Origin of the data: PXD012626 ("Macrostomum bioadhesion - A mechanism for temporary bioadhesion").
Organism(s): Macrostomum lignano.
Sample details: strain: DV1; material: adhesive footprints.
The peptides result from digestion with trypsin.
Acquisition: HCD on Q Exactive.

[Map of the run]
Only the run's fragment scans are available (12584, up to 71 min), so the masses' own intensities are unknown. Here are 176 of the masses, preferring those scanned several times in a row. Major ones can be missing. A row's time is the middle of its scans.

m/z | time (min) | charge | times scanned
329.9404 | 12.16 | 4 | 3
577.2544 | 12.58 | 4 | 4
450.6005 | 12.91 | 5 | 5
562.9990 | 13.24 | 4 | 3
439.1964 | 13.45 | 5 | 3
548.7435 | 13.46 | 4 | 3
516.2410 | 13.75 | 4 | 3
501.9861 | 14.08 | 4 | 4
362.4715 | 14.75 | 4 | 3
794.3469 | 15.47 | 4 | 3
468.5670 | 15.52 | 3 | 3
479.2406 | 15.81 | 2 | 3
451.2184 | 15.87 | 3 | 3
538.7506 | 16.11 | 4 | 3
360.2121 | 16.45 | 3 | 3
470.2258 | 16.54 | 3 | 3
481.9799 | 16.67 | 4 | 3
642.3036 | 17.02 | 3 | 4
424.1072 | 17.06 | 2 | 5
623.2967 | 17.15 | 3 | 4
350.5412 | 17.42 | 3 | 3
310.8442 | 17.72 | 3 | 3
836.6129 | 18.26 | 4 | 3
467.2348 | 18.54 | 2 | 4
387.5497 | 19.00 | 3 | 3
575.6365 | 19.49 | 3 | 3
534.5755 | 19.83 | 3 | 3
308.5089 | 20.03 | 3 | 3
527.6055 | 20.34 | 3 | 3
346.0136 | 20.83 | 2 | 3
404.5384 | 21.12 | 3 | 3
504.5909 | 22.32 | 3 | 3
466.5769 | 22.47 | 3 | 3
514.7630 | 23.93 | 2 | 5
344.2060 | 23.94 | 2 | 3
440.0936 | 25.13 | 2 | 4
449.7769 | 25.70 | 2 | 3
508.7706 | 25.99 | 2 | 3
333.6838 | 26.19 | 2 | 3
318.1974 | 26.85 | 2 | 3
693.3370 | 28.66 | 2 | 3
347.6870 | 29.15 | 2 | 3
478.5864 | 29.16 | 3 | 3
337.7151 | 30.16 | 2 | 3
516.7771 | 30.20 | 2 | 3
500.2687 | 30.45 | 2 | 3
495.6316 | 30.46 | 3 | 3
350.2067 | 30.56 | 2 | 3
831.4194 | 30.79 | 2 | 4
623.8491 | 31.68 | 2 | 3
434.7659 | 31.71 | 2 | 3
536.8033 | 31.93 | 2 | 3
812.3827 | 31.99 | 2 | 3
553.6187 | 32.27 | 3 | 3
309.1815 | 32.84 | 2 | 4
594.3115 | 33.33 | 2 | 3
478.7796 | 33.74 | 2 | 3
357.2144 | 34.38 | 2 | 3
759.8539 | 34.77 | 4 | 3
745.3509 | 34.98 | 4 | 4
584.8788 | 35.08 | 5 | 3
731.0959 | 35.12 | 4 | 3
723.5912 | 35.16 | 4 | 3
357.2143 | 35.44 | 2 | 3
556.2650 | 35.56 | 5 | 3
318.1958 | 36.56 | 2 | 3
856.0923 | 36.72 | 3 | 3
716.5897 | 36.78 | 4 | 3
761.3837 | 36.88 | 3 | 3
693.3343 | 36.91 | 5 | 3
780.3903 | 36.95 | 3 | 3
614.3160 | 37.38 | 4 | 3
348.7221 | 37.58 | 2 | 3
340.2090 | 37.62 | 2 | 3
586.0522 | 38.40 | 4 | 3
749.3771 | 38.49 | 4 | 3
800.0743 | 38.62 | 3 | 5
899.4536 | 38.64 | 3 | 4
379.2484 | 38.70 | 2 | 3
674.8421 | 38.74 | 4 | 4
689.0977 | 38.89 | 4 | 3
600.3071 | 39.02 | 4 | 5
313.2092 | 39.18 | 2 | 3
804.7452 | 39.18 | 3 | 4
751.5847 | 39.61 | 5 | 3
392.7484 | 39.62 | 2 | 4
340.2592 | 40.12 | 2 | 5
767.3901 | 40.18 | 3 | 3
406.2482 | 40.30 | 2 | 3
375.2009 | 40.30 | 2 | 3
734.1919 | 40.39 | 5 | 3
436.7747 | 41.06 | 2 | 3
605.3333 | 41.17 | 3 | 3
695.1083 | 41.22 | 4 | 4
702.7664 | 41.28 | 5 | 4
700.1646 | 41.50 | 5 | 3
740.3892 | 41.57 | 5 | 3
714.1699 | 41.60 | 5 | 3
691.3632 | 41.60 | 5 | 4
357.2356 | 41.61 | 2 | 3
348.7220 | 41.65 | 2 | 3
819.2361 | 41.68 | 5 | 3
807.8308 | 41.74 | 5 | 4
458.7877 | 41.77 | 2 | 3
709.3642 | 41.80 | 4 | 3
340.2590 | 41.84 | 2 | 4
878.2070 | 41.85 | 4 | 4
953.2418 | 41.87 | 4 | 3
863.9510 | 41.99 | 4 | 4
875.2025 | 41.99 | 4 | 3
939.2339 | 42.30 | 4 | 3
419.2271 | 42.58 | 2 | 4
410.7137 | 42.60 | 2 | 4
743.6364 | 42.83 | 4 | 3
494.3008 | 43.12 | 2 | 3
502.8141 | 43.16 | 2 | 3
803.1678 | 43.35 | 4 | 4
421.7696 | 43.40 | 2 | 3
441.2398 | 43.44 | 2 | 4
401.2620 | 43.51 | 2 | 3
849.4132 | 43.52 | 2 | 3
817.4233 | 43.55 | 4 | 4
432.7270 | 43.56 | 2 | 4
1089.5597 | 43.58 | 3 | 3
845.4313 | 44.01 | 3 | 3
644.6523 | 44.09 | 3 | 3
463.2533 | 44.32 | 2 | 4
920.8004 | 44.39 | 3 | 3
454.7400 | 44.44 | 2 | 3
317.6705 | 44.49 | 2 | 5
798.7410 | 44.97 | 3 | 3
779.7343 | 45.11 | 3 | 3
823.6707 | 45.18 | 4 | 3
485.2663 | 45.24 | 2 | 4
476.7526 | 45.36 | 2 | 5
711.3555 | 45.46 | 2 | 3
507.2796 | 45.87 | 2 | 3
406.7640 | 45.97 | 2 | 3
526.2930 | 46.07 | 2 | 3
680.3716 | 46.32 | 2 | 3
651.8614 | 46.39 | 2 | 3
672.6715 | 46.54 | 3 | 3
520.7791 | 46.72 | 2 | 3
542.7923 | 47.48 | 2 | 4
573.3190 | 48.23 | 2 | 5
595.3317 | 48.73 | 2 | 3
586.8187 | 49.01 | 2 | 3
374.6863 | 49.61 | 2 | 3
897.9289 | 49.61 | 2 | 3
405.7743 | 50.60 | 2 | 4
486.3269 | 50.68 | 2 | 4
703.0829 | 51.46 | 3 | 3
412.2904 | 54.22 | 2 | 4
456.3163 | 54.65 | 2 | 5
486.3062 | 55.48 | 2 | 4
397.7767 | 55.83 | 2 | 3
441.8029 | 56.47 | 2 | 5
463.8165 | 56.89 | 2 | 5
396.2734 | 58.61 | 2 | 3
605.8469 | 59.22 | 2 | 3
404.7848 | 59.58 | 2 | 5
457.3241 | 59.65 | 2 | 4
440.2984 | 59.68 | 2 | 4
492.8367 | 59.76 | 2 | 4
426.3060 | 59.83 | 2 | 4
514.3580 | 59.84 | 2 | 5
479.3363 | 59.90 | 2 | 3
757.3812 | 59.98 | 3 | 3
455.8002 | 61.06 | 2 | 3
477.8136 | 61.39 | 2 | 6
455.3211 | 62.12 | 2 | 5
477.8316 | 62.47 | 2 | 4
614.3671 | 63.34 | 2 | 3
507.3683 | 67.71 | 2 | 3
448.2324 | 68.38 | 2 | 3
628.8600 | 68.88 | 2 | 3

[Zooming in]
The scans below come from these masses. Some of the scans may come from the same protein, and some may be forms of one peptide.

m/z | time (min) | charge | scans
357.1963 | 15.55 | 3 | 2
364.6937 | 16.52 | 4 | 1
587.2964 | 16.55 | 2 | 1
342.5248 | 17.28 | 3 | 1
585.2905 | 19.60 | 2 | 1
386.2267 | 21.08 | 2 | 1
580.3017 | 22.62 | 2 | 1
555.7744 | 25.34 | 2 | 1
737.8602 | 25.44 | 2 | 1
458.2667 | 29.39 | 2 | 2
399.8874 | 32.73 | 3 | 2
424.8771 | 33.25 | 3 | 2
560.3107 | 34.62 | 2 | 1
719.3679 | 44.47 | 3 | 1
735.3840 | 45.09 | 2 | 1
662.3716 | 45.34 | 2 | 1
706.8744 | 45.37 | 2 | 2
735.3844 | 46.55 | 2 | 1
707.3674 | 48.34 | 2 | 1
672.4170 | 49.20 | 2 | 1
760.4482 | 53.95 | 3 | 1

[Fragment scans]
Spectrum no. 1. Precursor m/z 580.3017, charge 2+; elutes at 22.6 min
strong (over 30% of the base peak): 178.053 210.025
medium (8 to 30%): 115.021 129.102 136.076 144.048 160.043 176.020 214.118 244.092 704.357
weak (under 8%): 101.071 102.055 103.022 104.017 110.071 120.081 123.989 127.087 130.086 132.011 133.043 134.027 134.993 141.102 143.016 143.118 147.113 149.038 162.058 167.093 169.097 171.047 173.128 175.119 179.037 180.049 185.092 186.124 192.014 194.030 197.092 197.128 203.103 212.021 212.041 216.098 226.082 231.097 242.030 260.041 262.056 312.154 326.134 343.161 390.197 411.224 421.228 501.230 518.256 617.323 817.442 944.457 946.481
Peptide call: VNELSVQNEK (prob. 99%)
Source protein: Rootletin (A0A1I8FWZ5)
Peak labels: 147.113: y1 | 390.197: y3 | 518.256: y4 | 617.323: y5 | 704.357: y6 | 817.442: y7 | 946.481: y8 | 214.118: b2 | 343.161: b3 | 129.102: y1-H2O | 130.086: y1-NH3 | 501.230: y4-NH3 | 197.092: b2-NH3 | 326.134: b3-NH3 | 186.124: a2 | 101.071: immonium Q | 102.055: immonium E

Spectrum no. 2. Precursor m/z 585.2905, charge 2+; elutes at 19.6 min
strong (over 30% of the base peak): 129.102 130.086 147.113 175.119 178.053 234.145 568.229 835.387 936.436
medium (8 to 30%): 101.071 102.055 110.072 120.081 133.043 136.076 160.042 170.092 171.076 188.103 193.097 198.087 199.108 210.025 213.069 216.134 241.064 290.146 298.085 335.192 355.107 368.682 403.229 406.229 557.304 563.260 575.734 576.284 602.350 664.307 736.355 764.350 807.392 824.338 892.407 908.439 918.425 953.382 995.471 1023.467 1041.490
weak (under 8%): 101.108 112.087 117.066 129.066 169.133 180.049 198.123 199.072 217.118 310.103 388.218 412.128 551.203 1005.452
Peptide call: C(+39.99)PGGGRPVATSK (prob. 75%)
Source protein: VWFA domain-containing protein (BOX15_Mlig028212g1, A0A267GD50), if the peptide is right
Peak labels: 147.113: y1 | 234.145: y2 | 335.192: y3 | 406.229: y4 | 602.350: y6 | 241.064: b2 | 298.085: b3 | 355.107: b4 | 412.128: b5 | 568.229: b6 | 764.350: b8 | 835.387: b9 | 936.436: b10 | 1023.467: b11 | 129.102: y1-H2O | 130.086: y1-NH3 | 216.134: y2-H2O | 217.118: y2-NH3 | 388.218: y4-H2O | 551.203: b6-NH3 | 918.425: b10-H2O | 1005.452: b11-H2O | 213.069: a2 | 736.355: a8 | 807.392: a9 | 908.439: a10 | 995.471: a11 | 576.284: precursor-H2O++ | 101.108: immonium K | 112.087: immonium R-NH3

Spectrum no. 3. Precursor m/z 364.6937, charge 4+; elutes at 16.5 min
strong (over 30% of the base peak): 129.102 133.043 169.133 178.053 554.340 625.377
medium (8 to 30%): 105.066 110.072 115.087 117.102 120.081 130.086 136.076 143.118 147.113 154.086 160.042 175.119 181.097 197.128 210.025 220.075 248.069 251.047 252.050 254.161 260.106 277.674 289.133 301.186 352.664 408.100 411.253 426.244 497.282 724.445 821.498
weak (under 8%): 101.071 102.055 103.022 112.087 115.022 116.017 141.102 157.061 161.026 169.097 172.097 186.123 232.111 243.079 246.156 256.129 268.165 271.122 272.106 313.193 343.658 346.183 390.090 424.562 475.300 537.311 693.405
Peptide call: VC(+57.02)SC(+57.02)KPVAPRPGK (prob. 99%)
Source protein: VWFA domain-containing protein (BOX15_Mlig028212g1, A0A267GD50)
Peak labels: 147.113: y1 | 301.186: y3 | 554.340: y5 | 277.674: y5++ | 625.377: y6 | 313.193: y6++ | 724.445: y7 | 821.498: y8 | 411.253: y8++ | 475.300: y9++ | 260.106: b2 | 129.102: y1-H2O | 130.086: y1-NH3 | 186.123: y2-H2O | 537.311: y5-NH3 | 232.111: a2 | 268.165: int PVA | 390.090: int C(+57.02)SC(+57.02)-H2O | 408.100: int C(+57.02)SC(+57.02) | 112.087: immonium R-NH3 | 133.043: immonium C(cam)

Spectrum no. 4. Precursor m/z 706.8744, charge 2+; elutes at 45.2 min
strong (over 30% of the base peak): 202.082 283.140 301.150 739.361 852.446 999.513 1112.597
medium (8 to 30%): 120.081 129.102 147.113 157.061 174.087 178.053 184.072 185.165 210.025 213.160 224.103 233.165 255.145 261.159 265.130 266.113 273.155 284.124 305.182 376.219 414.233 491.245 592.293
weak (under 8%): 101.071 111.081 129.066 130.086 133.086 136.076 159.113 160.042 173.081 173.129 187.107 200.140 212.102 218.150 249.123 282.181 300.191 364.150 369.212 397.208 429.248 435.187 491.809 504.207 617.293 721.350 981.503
Peptide call: NSVLFLFTDASAK (prob. 99%)
Source protein: VWFA domain-containing protein (BOX15_Mlig028212g1, A0A267GD50)
Peak labels: 147.113: y1 | 218.150: y2 | 305.182: y3 | 376.219: y4 | 491.245: y5 | 592.293: y6 | 739.361: y7 | 852.446: y8 | 999.513: y9 | 1112.597: y10 | 202.082: b2 | 301.150: b3 | 414.233: b4 | 129.102: y1-H2O | 130.086: y1-NH3 | 200.140: y2-H2O | 721.350: y7-H2O | 981.503: y9-H2O | 184.072: b2-H2O | 283.140: b3-H2O | 284.124: b3-NH3 | 397.208: b4-NH3 | 174.087: a2 | 273.155: a3 | 159.113: int SV-CO | 185.165: int VL-CO | 187.107: int SV | 213.160: int VL | 233.165: int LF-CO | 249.123: int FT | 261.159: int LF | 282.181: int SVL-H2O | 300.191: int SVL | 364.150: int FTD | 435.187: int FTDA | 120.081: immonium F

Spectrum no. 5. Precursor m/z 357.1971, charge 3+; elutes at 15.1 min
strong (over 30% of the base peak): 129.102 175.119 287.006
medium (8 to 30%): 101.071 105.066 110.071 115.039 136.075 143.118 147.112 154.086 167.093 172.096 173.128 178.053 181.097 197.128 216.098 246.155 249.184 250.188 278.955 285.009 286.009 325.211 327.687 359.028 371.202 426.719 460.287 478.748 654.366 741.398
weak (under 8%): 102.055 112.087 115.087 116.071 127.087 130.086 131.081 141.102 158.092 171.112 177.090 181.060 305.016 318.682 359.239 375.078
Peptide call: ISQSH(+57.02)TIAR (prob. 90%)
Source protein: glutathione transferase (A0A1I8HV54)
Peak labels: 175.119: y1 | 246.155: y2 | 359.239: y3 | 460.287: y4 | 654.366: y5 | 327.687: y5++ | 741.398: y6 | 371.202: y6++ | 478.748: y8++ | 158.092: y1-NH3 | 318.682: y5-H2O++ | 426.719: y7-NH3++ | 173.128: a2 | 101.071: immonium Q | 110.071: immonium H | 112.087: immonium R-NH3

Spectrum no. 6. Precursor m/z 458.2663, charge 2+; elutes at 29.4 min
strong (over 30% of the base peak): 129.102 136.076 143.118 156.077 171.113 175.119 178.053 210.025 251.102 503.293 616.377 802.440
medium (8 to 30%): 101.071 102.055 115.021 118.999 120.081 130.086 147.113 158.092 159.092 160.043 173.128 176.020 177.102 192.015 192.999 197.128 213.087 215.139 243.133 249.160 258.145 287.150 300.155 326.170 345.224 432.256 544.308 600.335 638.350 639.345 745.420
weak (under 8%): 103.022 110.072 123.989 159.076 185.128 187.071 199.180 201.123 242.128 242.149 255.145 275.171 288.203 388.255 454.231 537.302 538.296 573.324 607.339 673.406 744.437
Peptide call: LGELASGLR (prob. 99%)
Source protein: Rootletin (A0A1I8FWZ5)
Peak labels: 175.119: y1 | 288.203: y2 | 345.224: y3 | 432.256: y4 | 503.293: y5 | 616.377: y6 | 745.420: y7 | 802.440: y8 | 171.113: b2 | 300.155: b3 | 158.092: y1-NH3 | 143.118: a2 | 258.145: int SGL | 102.055: immonium E

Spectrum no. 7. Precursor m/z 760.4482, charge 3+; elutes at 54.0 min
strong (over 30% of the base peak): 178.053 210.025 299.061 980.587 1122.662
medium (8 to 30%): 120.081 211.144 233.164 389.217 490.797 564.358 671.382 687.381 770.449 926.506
Peptide call: FIQAGAVLGSLVAAPLVTAIGGPR picked at isotope +1 (prob. 90%)
Source protein: Mitochondrial carrier protein (A0A1I8IM37)
Peak labels: 671.382: y7 | 770.449: y8 | 980.587: y10 | 490.797: y10++ | 1122.662: y12 | 389.217: b3 | 687.381: b7 | 926.506: b10-H2O | 233.164: a2 | 211.144: int PL | 120.081: immonium F

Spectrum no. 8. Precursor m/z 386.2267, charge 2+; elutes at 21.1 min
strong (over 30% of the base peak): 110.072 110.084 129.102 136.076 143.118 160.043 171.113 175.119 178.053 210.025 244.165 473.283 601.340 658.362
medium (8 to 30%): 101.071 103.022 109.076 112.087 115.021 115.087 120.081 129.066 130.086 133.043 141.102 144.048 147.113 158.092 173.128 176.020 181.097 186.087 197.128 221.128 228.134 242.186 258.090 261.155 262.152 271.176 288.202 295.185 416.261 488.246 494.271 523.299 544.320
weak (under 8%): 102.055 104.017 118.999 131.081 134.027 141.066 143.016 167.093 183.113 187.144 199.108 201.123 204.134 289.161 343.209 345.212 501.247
Peptide call: LGGAGGALR (prob. 99%)
Source protein: Rootletin (A0A1I8FWZ5)
Peak labels: 175.119: y1 | 288.202: y2 | 416.261: y4 | 473.283: y5 | 544.320: y6 | 601.340: y7 | 658.362: y8 | 171.113: b2 | 228.134: b3 | 158.092: y1-NH3 | 271.176: y2-NH3 | 143.118: a2 | 186.087: int GGA | 112.087: immonium R-NH3

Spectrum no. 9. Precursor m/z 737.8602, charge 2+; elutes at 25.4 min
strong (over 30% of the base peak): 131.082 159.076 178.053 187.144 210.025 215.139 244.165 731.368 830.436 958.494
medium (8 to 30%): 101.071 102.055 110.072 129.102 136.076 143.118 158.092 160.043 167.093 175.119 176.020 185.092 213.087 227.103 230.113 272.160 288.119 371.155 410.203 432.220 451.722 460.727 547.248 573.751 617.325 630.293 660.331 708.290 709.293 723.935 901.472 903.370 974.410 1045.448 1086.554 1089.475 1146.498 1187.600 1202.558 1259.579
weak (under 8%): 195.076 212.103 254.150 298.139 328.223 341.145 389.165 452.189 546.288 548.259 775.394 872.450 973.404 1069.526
Peptide call: SAETQGAVALDQER (prob. 99%)
Source protein: Rootletin (A0A1I8FWZ5)
Peak labels: 175.119: y1 | 432.220: y3 | 547.248: y4 | 660.331: y5 | 731.368: y6 | 830.436: y7 | 901.472: y8 | 958.494: y9 | 1086.554: y10 | 1187.600: y11 | 159.076: b2 | 288.119: b3 | 389.165: b4 | 158.092: y1-NH3 | 1069.526: y10-NH3 | 371.155: b4-H2O | 131.082: a2 | 101.071: immonium Q | 102.055: immonium E

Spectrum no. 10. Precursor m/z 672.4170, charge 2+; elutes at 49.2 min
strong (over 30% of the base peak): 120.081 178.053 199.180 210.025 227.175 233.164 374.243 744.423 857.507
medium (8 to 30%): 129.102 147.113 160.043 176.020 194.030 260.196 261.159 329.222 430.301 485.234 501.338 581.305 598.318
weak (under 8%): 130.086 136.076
Peptide call: LLFLLGADAGLIK (prob. 99%)
Source protein: NADH-ubiquinone oxidoreductase 75 kDa subunit, mitochondrial (BOX15_Mlig014412g2, A0A267G7E3)
Peak labels: 147.113: y1 | 260.196: y2 | 430.301: y4 | 501.338: y5 | 744.423: y8 | 857.507: y9 | 227.175: b2 | 374.243: b3 | 129.102: y1-H2O | 130.086: y1-NH3 | 199.180: a2 | 233.164: int LF-CO | 261.159: int LF | 120.081: immonium F

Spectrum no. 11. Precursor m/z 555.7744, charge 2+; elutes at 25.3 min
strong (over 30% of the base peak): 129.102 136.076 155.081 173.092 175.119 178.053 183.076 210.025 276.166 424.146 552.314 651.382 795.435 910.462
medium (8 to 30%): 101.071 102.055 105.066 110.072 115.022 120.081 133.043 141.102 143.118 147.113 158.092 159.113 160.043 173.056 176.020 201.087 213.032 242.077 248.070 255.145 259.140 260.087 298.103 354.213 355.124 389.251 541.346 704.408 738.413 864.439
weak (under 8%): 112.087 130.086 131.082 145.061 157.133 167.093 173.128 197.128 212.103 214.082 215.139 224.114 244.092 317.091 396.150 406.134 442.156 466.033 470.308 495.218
Peptide call: EADGSVYITR (prob. 99%)
Source protein: VWFA domain-containing protein (BOX15_Mlig028212g1, A0A267GD50)
Peak labels: 175.119: y1 | 276.166: y2 | 389.251: y3 | 552.314: y4 | 651.382: y5 | 738.413: y6 | 795.435: y7 | 910.462: y8 | 201.087: b2 | 158.092: y1-NH3 | 259.140: y2-NH3 | 183.076: b2-H2O | 298.103: b3-H2O | 355.124: b4-H2O | 442.156: b5-H2O | 102.055: a1 | 173.092: a2 | 145.061: int GS | 173.056: int DG | 197.128: int IT-H2O | 215.139: int IT | 242.077: int DGS-H2O | 244.092: int ADG | 260.087: int DGS | 112.087: immonium R-NH3 | 136.076: immonium Y

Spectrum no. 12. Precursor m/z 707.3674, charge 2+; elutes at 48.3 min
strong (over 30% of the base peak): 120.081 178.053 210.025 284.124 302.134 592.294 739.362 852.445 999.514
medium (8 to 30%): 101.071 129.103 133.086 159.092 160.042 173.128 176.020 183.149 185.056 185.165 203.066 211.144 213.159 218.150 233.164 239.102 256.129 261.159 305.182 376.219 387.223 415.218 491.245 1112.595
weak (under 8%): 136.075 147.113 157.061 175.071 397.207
Compared with scan 4, the neutral mass is about 0.99 Da heavier. Shared peaks include scan 4's y3, y4, y5, y6, y7, y8, y9 and y10. Shifted by that mass: scan 4's b2 to 203.066, b3 to 302.134, b4 to 415.218.
Peptide call: N(+0.98)SVLFLFTDASAK (prob. 98%)
Source protein: VWFA domain-containing protein (BOX15_Mlig028212g1, A0A267GD50)
Peak labels: 147.113: y1 | 218.150: y2 | 305.182: y3 | 376.219: y4 | 491.245: y5 | 592.294: y6 | 739.362: y7 | 852.445: y8 | 999.514: y9 | 1112.595: y10 | 203.066: b2 | 302.134: b3 | 415.218: b4 | 129.103: y1-H2O | 185.056: b2-H2O | 284.124: b3-H2O | 397.207: b4-H2O | 175.071: a2 | 387.223: a4 | 185.165: int VL-CO | 213.159: int VL | 233.164: int LF-CO | 261.159: int LF | 120.081: immonium F

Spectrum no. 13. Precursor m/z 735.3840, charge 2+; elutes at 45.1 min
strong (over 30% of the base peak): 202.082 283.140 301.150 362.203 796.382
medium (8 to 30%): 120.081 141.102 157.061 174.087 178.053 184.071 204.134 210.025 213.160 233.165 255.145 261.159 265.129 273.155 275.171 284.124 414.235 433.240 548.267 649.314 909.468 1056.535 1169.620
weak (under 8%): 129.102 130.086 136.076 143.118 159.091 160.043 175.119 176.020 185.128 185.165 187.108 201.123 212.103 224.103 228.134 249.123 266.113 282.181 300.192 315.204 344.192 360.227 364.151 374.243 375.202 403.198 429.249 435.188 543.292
Peptide call: not identified

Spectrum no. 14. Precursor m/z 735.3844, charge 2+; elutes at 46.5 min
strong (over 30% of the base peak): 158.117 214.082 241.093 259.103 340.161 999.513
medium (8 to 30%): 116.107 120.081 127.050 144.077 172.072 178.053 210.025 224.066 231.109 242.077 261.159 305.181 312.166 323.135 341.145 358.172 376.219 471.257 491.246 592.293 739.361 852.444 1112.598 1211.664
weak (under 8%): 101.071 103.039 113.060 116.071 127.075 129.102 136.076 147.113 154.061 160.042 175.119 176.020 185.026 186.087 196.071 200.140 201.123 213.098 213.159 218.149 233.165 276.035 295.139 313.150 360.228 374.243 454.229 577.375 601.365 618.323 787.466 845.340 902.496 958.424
Relative to scan 4, this peptide measures about 57.02 Da heavier. Shared peaks include that scan's y3, y4, y5, y6, y7, y8, y9 and y10. Shifted by that mass: scan 4's b2 to 259.103, b3 to 358.172, b4 to 471.257.
Peptide call: (+57.02)-NSVLFLFTDASAK (prob. 85%)
Source protein: VWFA domain-containing protein (BOX15_Mlig028212g1, A0A267GD50)
Peak labels: 147.113: y1 | 218.149: y2 | 305.181: y3 | 376.219: y4 | 491.246: y5 | 592.293: y6 | 739.361: y7 | 852.444: y8 | 999.513: y9 | 1112.598: y10 | 1211.664: y11 | 172.072: b1 | 259.103: b2 | 358.172: b3 | 471.257: b4 | 618.323: b5 | 129.102: y1-H2O | 200.140: y2-H2O | 201.123: y2-NH3 | 241.093: b2-H2O | 242.077: b2-NH3 | 340.161: b3-H2O | 341.145: b3-NH3 | 454.229: b4-NH3 | 144.077: a1 | 231.109: a2 | 213.159: int VL | 233.165: int LF-CO | 261.159: int LF | 360.228: int VLF | 374.243: int LFL | 120.081: immonium F

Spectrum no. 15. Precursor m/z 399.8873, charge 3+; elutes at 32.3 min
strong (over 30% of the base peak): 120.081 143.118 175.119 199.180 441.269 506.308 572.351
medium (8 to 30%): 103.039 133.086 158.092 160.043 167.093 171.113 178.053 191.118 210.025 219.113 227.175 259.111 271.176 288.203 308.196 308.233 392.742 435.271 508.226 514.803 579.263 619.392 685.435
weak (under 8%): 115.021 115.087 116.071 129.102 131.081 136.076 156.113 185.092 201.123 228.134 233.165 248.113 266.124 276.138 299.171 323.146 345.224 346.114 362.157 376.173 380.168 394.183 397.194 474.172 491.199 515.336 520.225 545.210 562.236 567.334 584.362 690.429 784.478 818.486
Peptide call: NAH(+57.02)QALAFLR (prob. 45%); or (+57.02)-NAHQALAFLR (prob. 30%)
The doubt is over which residue is modified.
Source protein: VWFA domain-containing protein (BOX15_Mlig028212g1, A0A267GD50), if the peptide is right
Peak labels under the best match: 175.119: y1 | 288.203: y2 | 435.271: y3 | 506.308: y4 | 619.392: y5 | 690.429: y6 | 818.486: y7 | 380.168: b3 | 508.226: b4 | 579.263: b5 | 271.176: y2-NH3 | 362.157: b3-H2O | 491.199: b4-NH3 | 562.236: b5-NH3 | 158.092: a2 | 394.183: int AH(+57.02)Q | 120.081: immonium F

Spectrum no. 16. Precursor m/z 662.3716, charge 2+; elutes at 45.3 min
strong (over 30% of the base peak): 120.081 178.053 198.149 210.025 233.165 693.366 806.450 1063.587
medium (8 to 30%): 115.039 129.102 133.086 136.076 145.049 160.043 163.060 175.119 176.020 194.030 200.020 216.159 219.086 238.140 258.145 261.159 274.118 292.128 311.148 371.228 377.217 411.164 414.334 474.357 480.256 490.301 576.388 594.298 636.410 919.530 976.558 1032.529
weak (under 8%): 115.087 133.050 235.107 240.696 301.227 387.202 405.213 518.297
Peptide call: LFSGLIVNAFSR (prob. 99%)
Source protein: Peptidase_M13 domain-containing protein (BOX15_Mlig021000g1, A0A267GYY5)
Peak labels: 175.119: y1 | 480.256: y4 | 594.298: y5 | 693.366: y6 | 806.450: y7 | 919.530: y8 | 976.558: y9 | 1063.587: y10 | 261.159: b2 | 405.213: b4 | 518.297: b5 | 387.202: b4-H2O | 233.165: a2 | 377.217: a4 | 490.301: a5 | 235.107: int FS | 258.145: int SGL | 274.118: int FSG-H2O | 292.128: int FSG | 371.228: int SGLI | 120.081: immonium F

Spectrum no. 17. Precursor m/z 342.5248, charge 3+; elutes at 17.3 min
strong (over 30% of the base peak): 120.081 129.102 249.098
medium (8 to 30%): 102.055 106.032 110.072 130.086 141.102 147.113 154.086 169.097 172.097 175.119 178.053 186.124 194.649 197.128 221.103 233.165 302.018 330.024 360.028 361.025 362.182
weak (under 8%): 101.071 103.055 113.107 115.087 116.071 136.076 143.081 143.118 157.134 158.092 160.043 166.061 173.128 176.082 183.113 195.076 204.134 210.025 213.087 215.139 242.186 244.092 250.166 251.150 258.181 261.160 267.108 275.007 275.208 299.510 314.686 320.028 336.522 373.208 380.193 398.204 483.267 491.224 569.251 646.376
Peptide call: EHLEELKK (prob. 99%)
Source protein: Coiled-coil domain-containing protein 151 (A0A1I8IHX6)
Peak labels: 147.113: y1 | 275.208: y2 | 194.649: y3++ | 646.376: y5 | 299.510: y7+++ | 267.108: b2 | 380.193: b3 | 129.102: y1-H2O | 130.086: y1-NH3 | 258.181: y2-NH3 | 250.166: y4-H2O++ | 314.686: y5-H2O++ | 249.098: b2-H2O | 362.182: b3-H2O | 491.224: b4-H2O | 102.055: a1 | 336.522: precursor-H2O+++ | 110.072: immonium H

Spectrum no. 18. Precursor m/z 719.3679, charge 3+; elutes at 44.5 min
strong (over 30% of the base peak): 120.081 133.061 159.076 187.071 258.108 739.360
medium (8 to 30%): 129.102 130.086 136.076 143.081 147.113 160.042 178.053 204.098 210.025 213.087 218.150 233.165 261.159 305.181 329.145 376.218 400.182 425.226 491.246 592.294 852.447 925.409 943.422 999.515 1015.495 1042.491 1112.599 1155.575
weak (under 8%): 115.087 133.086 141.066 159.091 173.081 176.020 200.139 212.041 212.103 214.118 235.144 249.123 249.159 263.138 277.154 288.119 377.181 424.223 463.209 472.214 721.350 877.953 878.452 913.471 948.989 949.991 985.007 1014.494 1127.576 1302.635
Peptide call: DAAAAADRNSVLFLFTDASAK picked at isotope +2 (prob. 99%)
Source protein: VWFA domain-containing protein (BOX15_Mlig028212g1, A0A267GD50)
Peak labels: 147.113: y1 | 218.150: y2 | 305.181: y3 | 376.218: y4 | 491.246: y5 | 592.294: y6 | 739.360: y7 | 852.447: y8 | 999.515: y9 | 1112.599: y10 | 877.953: y16++ | 913.471: y17++ | 948.989: y18++ | 187.071: b2 | 258.108: b3 | 329.145: b4 | 400.182: b5 | 943.422: b10 | 472.214: b10++ | 1042.491: b11 | 1155.575: b12 | 1302.635: b13 | 129.102: y1-H2O | 130.086: y1-NH3 | 200.139: y2-H2O | 721.350: y7-H2O | 925.409: b10-H2O | 463.209: b10-H2O++ | 159.076: a2 | 1014.494: a11 | 1127.576: a12 | 115.087: int AA-CO | 143.081: int AA | 214.118: int AAA | 233.165: int LF-CO | 249.123: int FT | 261.159: int LF | 288.119: int TDA | 120.081: immonium F | 878.452: y16++ isotope | 1015.495: a11 isotope

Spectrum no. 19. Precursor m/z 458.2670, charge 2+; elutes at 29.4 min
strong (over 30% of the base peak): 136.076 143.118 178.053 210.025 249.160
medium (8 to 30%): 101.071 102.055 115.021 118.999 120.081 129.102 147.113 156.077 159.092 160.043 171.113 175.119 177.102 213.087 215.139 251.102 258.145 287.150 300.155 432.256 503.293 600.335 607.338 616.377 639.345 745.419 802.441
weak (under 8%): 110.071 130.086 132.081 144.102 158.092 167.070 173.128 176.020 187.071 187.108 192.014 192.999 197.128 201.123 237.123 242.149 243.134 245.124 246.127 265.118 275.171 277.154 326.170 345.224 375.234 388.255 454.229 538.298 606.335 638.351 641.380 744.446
Same precursor as scan 6 and at about the same time. The peaks in common include that scan's b3, y1, y3, y4, y5, y6, y7 and y8.
Peptide call: LGELASGLR (prob. 99%)
Source protein: Rootletin (A0A1I8FWZ5)
Peak labels: 175.119: y1 | 345.224: y3 | 432.256: y4 | 503.293: y5 | 616.377: y6 | 745.419: y7 | 802.441: y8 | 171.113: b2 | 300.155: b3 | 158.092: y1-NH3 | 143.118: a2 | 258.145: int SGL | 102.055: immonium E

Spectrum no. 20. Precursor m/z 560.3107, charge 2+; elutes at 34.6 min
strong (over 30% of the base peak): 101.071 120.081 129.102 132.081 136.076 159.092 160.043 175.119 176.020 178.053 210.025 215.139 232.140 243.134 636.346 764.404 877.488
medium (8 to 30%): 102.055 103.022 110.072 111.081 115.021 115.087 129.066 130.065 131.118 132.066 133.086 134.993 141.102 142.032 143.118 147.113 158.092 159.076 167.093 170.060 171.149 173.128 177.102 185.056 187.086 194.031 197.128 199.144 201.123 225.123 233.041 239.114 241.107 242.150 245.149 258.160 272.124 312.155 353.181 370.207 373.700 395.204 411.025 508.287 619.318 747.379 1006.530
Peptide call: IELQQLYGR (prob. 99%)
Source protein: a variant or close relative of Sodium/potassium-transporting ATPase subunit alpha (BOX15_Mlig021528g1, A0A267GWX4)
Peak labels: 175.119: y1 | 232.140: y2 | 395.204: y3 | 508.287: y4 | 636.346: y5 | 764.404: y6 | 877.488: y7 | 1006.530: y8 | 243.134: b2 | 158.092: y1-NH3 | 619.318: y5-NH3 | 747.379: y6-NH3 | 225.123: b2-H2O | 215.139: a2 | 370.207: int LQQ | 101.071: immonium Q | 102.055: immonium E | 136.076: immonium Y

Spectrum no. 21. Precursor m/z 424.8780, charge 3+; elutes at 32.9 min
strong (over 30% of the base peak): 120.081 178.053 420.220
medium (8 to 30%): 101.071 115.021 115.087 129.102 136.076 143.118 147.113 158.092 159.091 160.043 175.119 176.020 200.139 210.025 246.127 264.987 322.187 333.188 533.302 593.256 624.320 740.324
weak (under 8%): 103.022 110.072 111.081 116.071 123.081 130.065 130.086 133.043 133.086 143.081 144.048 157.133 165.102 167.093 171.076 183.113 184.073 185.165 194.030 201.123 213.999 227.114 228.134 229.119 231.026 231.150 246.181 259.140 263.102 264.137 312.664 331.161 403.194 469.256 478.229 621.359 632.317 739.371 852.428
Peptide call: KSDFDFISGTR (prob. 99%)
Source protein: Uncharacterized protein (BOX15_Mlig000002g2, A0A267ESJ0)
Peak labels: 175.119: y1 | 333.188: y3 | 420.220: y4 | 533.302: y5 | 331.161: b3 | 478.229: b4 | 593.256: b5 | 740.324: b6 | 158.092: y1-NH3 | 259.140: y2-NH3 | 403.194: y4-NH3 | 183.113: int IS-H2O | 201.123: int IS | 263.102: int DF | 120.081: immonium F

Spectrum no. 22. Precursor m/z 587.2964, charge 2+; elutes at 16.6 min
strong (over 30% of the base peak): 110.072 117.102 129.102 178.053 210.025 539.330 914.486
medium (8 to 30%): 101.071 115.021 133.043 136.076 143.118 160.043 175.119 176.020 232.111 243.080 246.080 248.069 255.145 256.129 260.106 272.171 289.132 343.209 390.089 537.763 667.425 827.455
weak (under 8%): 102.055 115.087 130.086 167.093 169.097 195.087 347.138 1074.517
Relative to scan 3, the neutral mass is about 282.17 Da lighter. Shared peaks include scan 3's b2. Moved by the same mass: scan 3's y5 to 272.171 (y2 here), y6 to 343.209 (y3 here), y8 to 539.330 (y5 here).
Peptide call: VC(+57.02)SC(+57.02)KPVAPR (prob. 99%)
Source protein: VWFA domain-containing protein (BOX15_Mlig028212g1, A0A267GD50)
Peak labels: 175.119: y1 | 272.171: y2 | 343.209: y3 | 539.330: y5 | 667.425: y6 | 827.455: y7 | 914.486: y8 | 1074.517: y9 | 537.763: y9++ | 260.106: b2 | 347.138: b3 | 255.145: y2-NH3 | 232.111: a2 | 169.097: int AP | 248.069: int C(+57.02)S | 289.132: int C(+57.02)K | 133.043: immonium C(cam)

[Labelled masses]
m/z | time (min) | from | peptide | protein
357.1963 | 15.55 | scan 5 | ISQSH(+57.02)TIAR | glutathione transferase (A0A1I8HV54)
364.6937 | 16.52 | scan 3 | VC(+57.02)SC(+57.02)KPVAPRPGK | VWFA domain-containing protein (A0A267GD50)
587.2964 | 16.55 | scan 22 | VC(+57.02)SC(+57.02)KPVAPR | VWFA domain-containing protein (A0A267GD50)
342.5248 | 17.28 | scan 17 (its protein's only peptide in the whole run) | EHLEELKK | Coiled-coil domain-containing protein 151 (A0A1I8IHX6) (rests on one peptide)
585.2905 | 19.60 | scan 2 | C(+39.99)PGGGRPVATSK (uncertain) | VWFA domain-containing protein (A0A267GD50), if the peptide is right
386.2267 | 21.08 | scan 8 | LGGAGGALR | Rootletin (A0A1I8FWZ5)
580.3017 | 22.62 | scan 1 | VNELSVQNEK | Rootletin (A0A1I8FWZ5)
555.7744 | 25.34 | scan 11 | EADGSVYITR | VWFA domain-containing protein (A0A267GD50)
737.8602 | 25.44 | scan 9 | SAETQGAVALDQER | Rootletin (A0A1I8FWZ5)
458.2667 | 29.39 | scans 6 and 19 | LGELASGLR | Rootletin (A0A1I8FWZ5)
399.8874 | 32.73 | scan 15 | NAH(+57.02)QALAFLR (only a guess) | VWFA domain-containing protein (A0A267GD50), if the peptide is right
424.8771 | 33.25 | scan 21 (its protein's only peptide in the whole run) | KSDFDFISGTR | Uncharacterized protein (A0A267ESJ0) (rests on one peptide)
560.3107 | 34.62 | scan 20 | IELQQLYGR | a variant or close relative of Sodium/potassium-transporting ATPase subunit alpha (A0A267GWX4)
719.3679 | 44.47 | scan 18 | DAAAAADRNSVLFLFTDASAK picked at isotope +2 | VWFA domain-containing protein (A0A267GD50)
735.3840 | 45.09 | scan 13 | unlabelled | -
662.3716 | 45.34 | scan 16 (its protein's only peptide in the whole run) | LFSGLIVNAFSR | Peptidase_M13 domain-containing protein (A0A267GYY5) (rests on one peptide)
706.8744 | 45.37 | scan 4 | NSVLFLFTDASAK | VWFA domain-containing protein (A0A267GD50)
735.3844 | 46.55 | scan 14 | (+57.02)-NSVLFLFTDASAK | VWFA domain-containing protein (A0A267GD50)
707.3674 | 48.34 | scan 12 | N(+0.98)SVLFLFTDASAK | VWFA domain-containing protein (A0A267GD50)
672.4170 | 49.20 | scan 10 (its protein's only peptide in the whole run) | LLFLLGADAGLIK | NADH-ubiquinone oxidoreductase 75 kDa subunit, mitochondrial (A0A267G7E3) (rests on one peptide)
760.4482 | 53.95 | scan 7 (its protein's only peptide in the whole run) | FIQAGAVLGSLVAAPLVTAIGGPR picked at isotope +1 | Mitochondrial carrier protein (A0A1I8IM37) (rests on one peptide)

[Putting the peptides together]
- Scans 1, 6, 8, 9 and 19: 4 peptides of Rootletin (A0A1I8FWZ5). These scans cover residues 362-375, 410-419, 905-913 and 2086-2094 of its 2178 residues.
- Scans 3, 4, 11, 12, 14, 18 and 22: 5 peptides of VWFA domain-containing protein (BOX15_Mlig028212g1, A0A267GD50). These scans cover residues 39-51, 136-156 and 1670-1679 of its 1691 residues. Scans 2 and 15 may belong here too.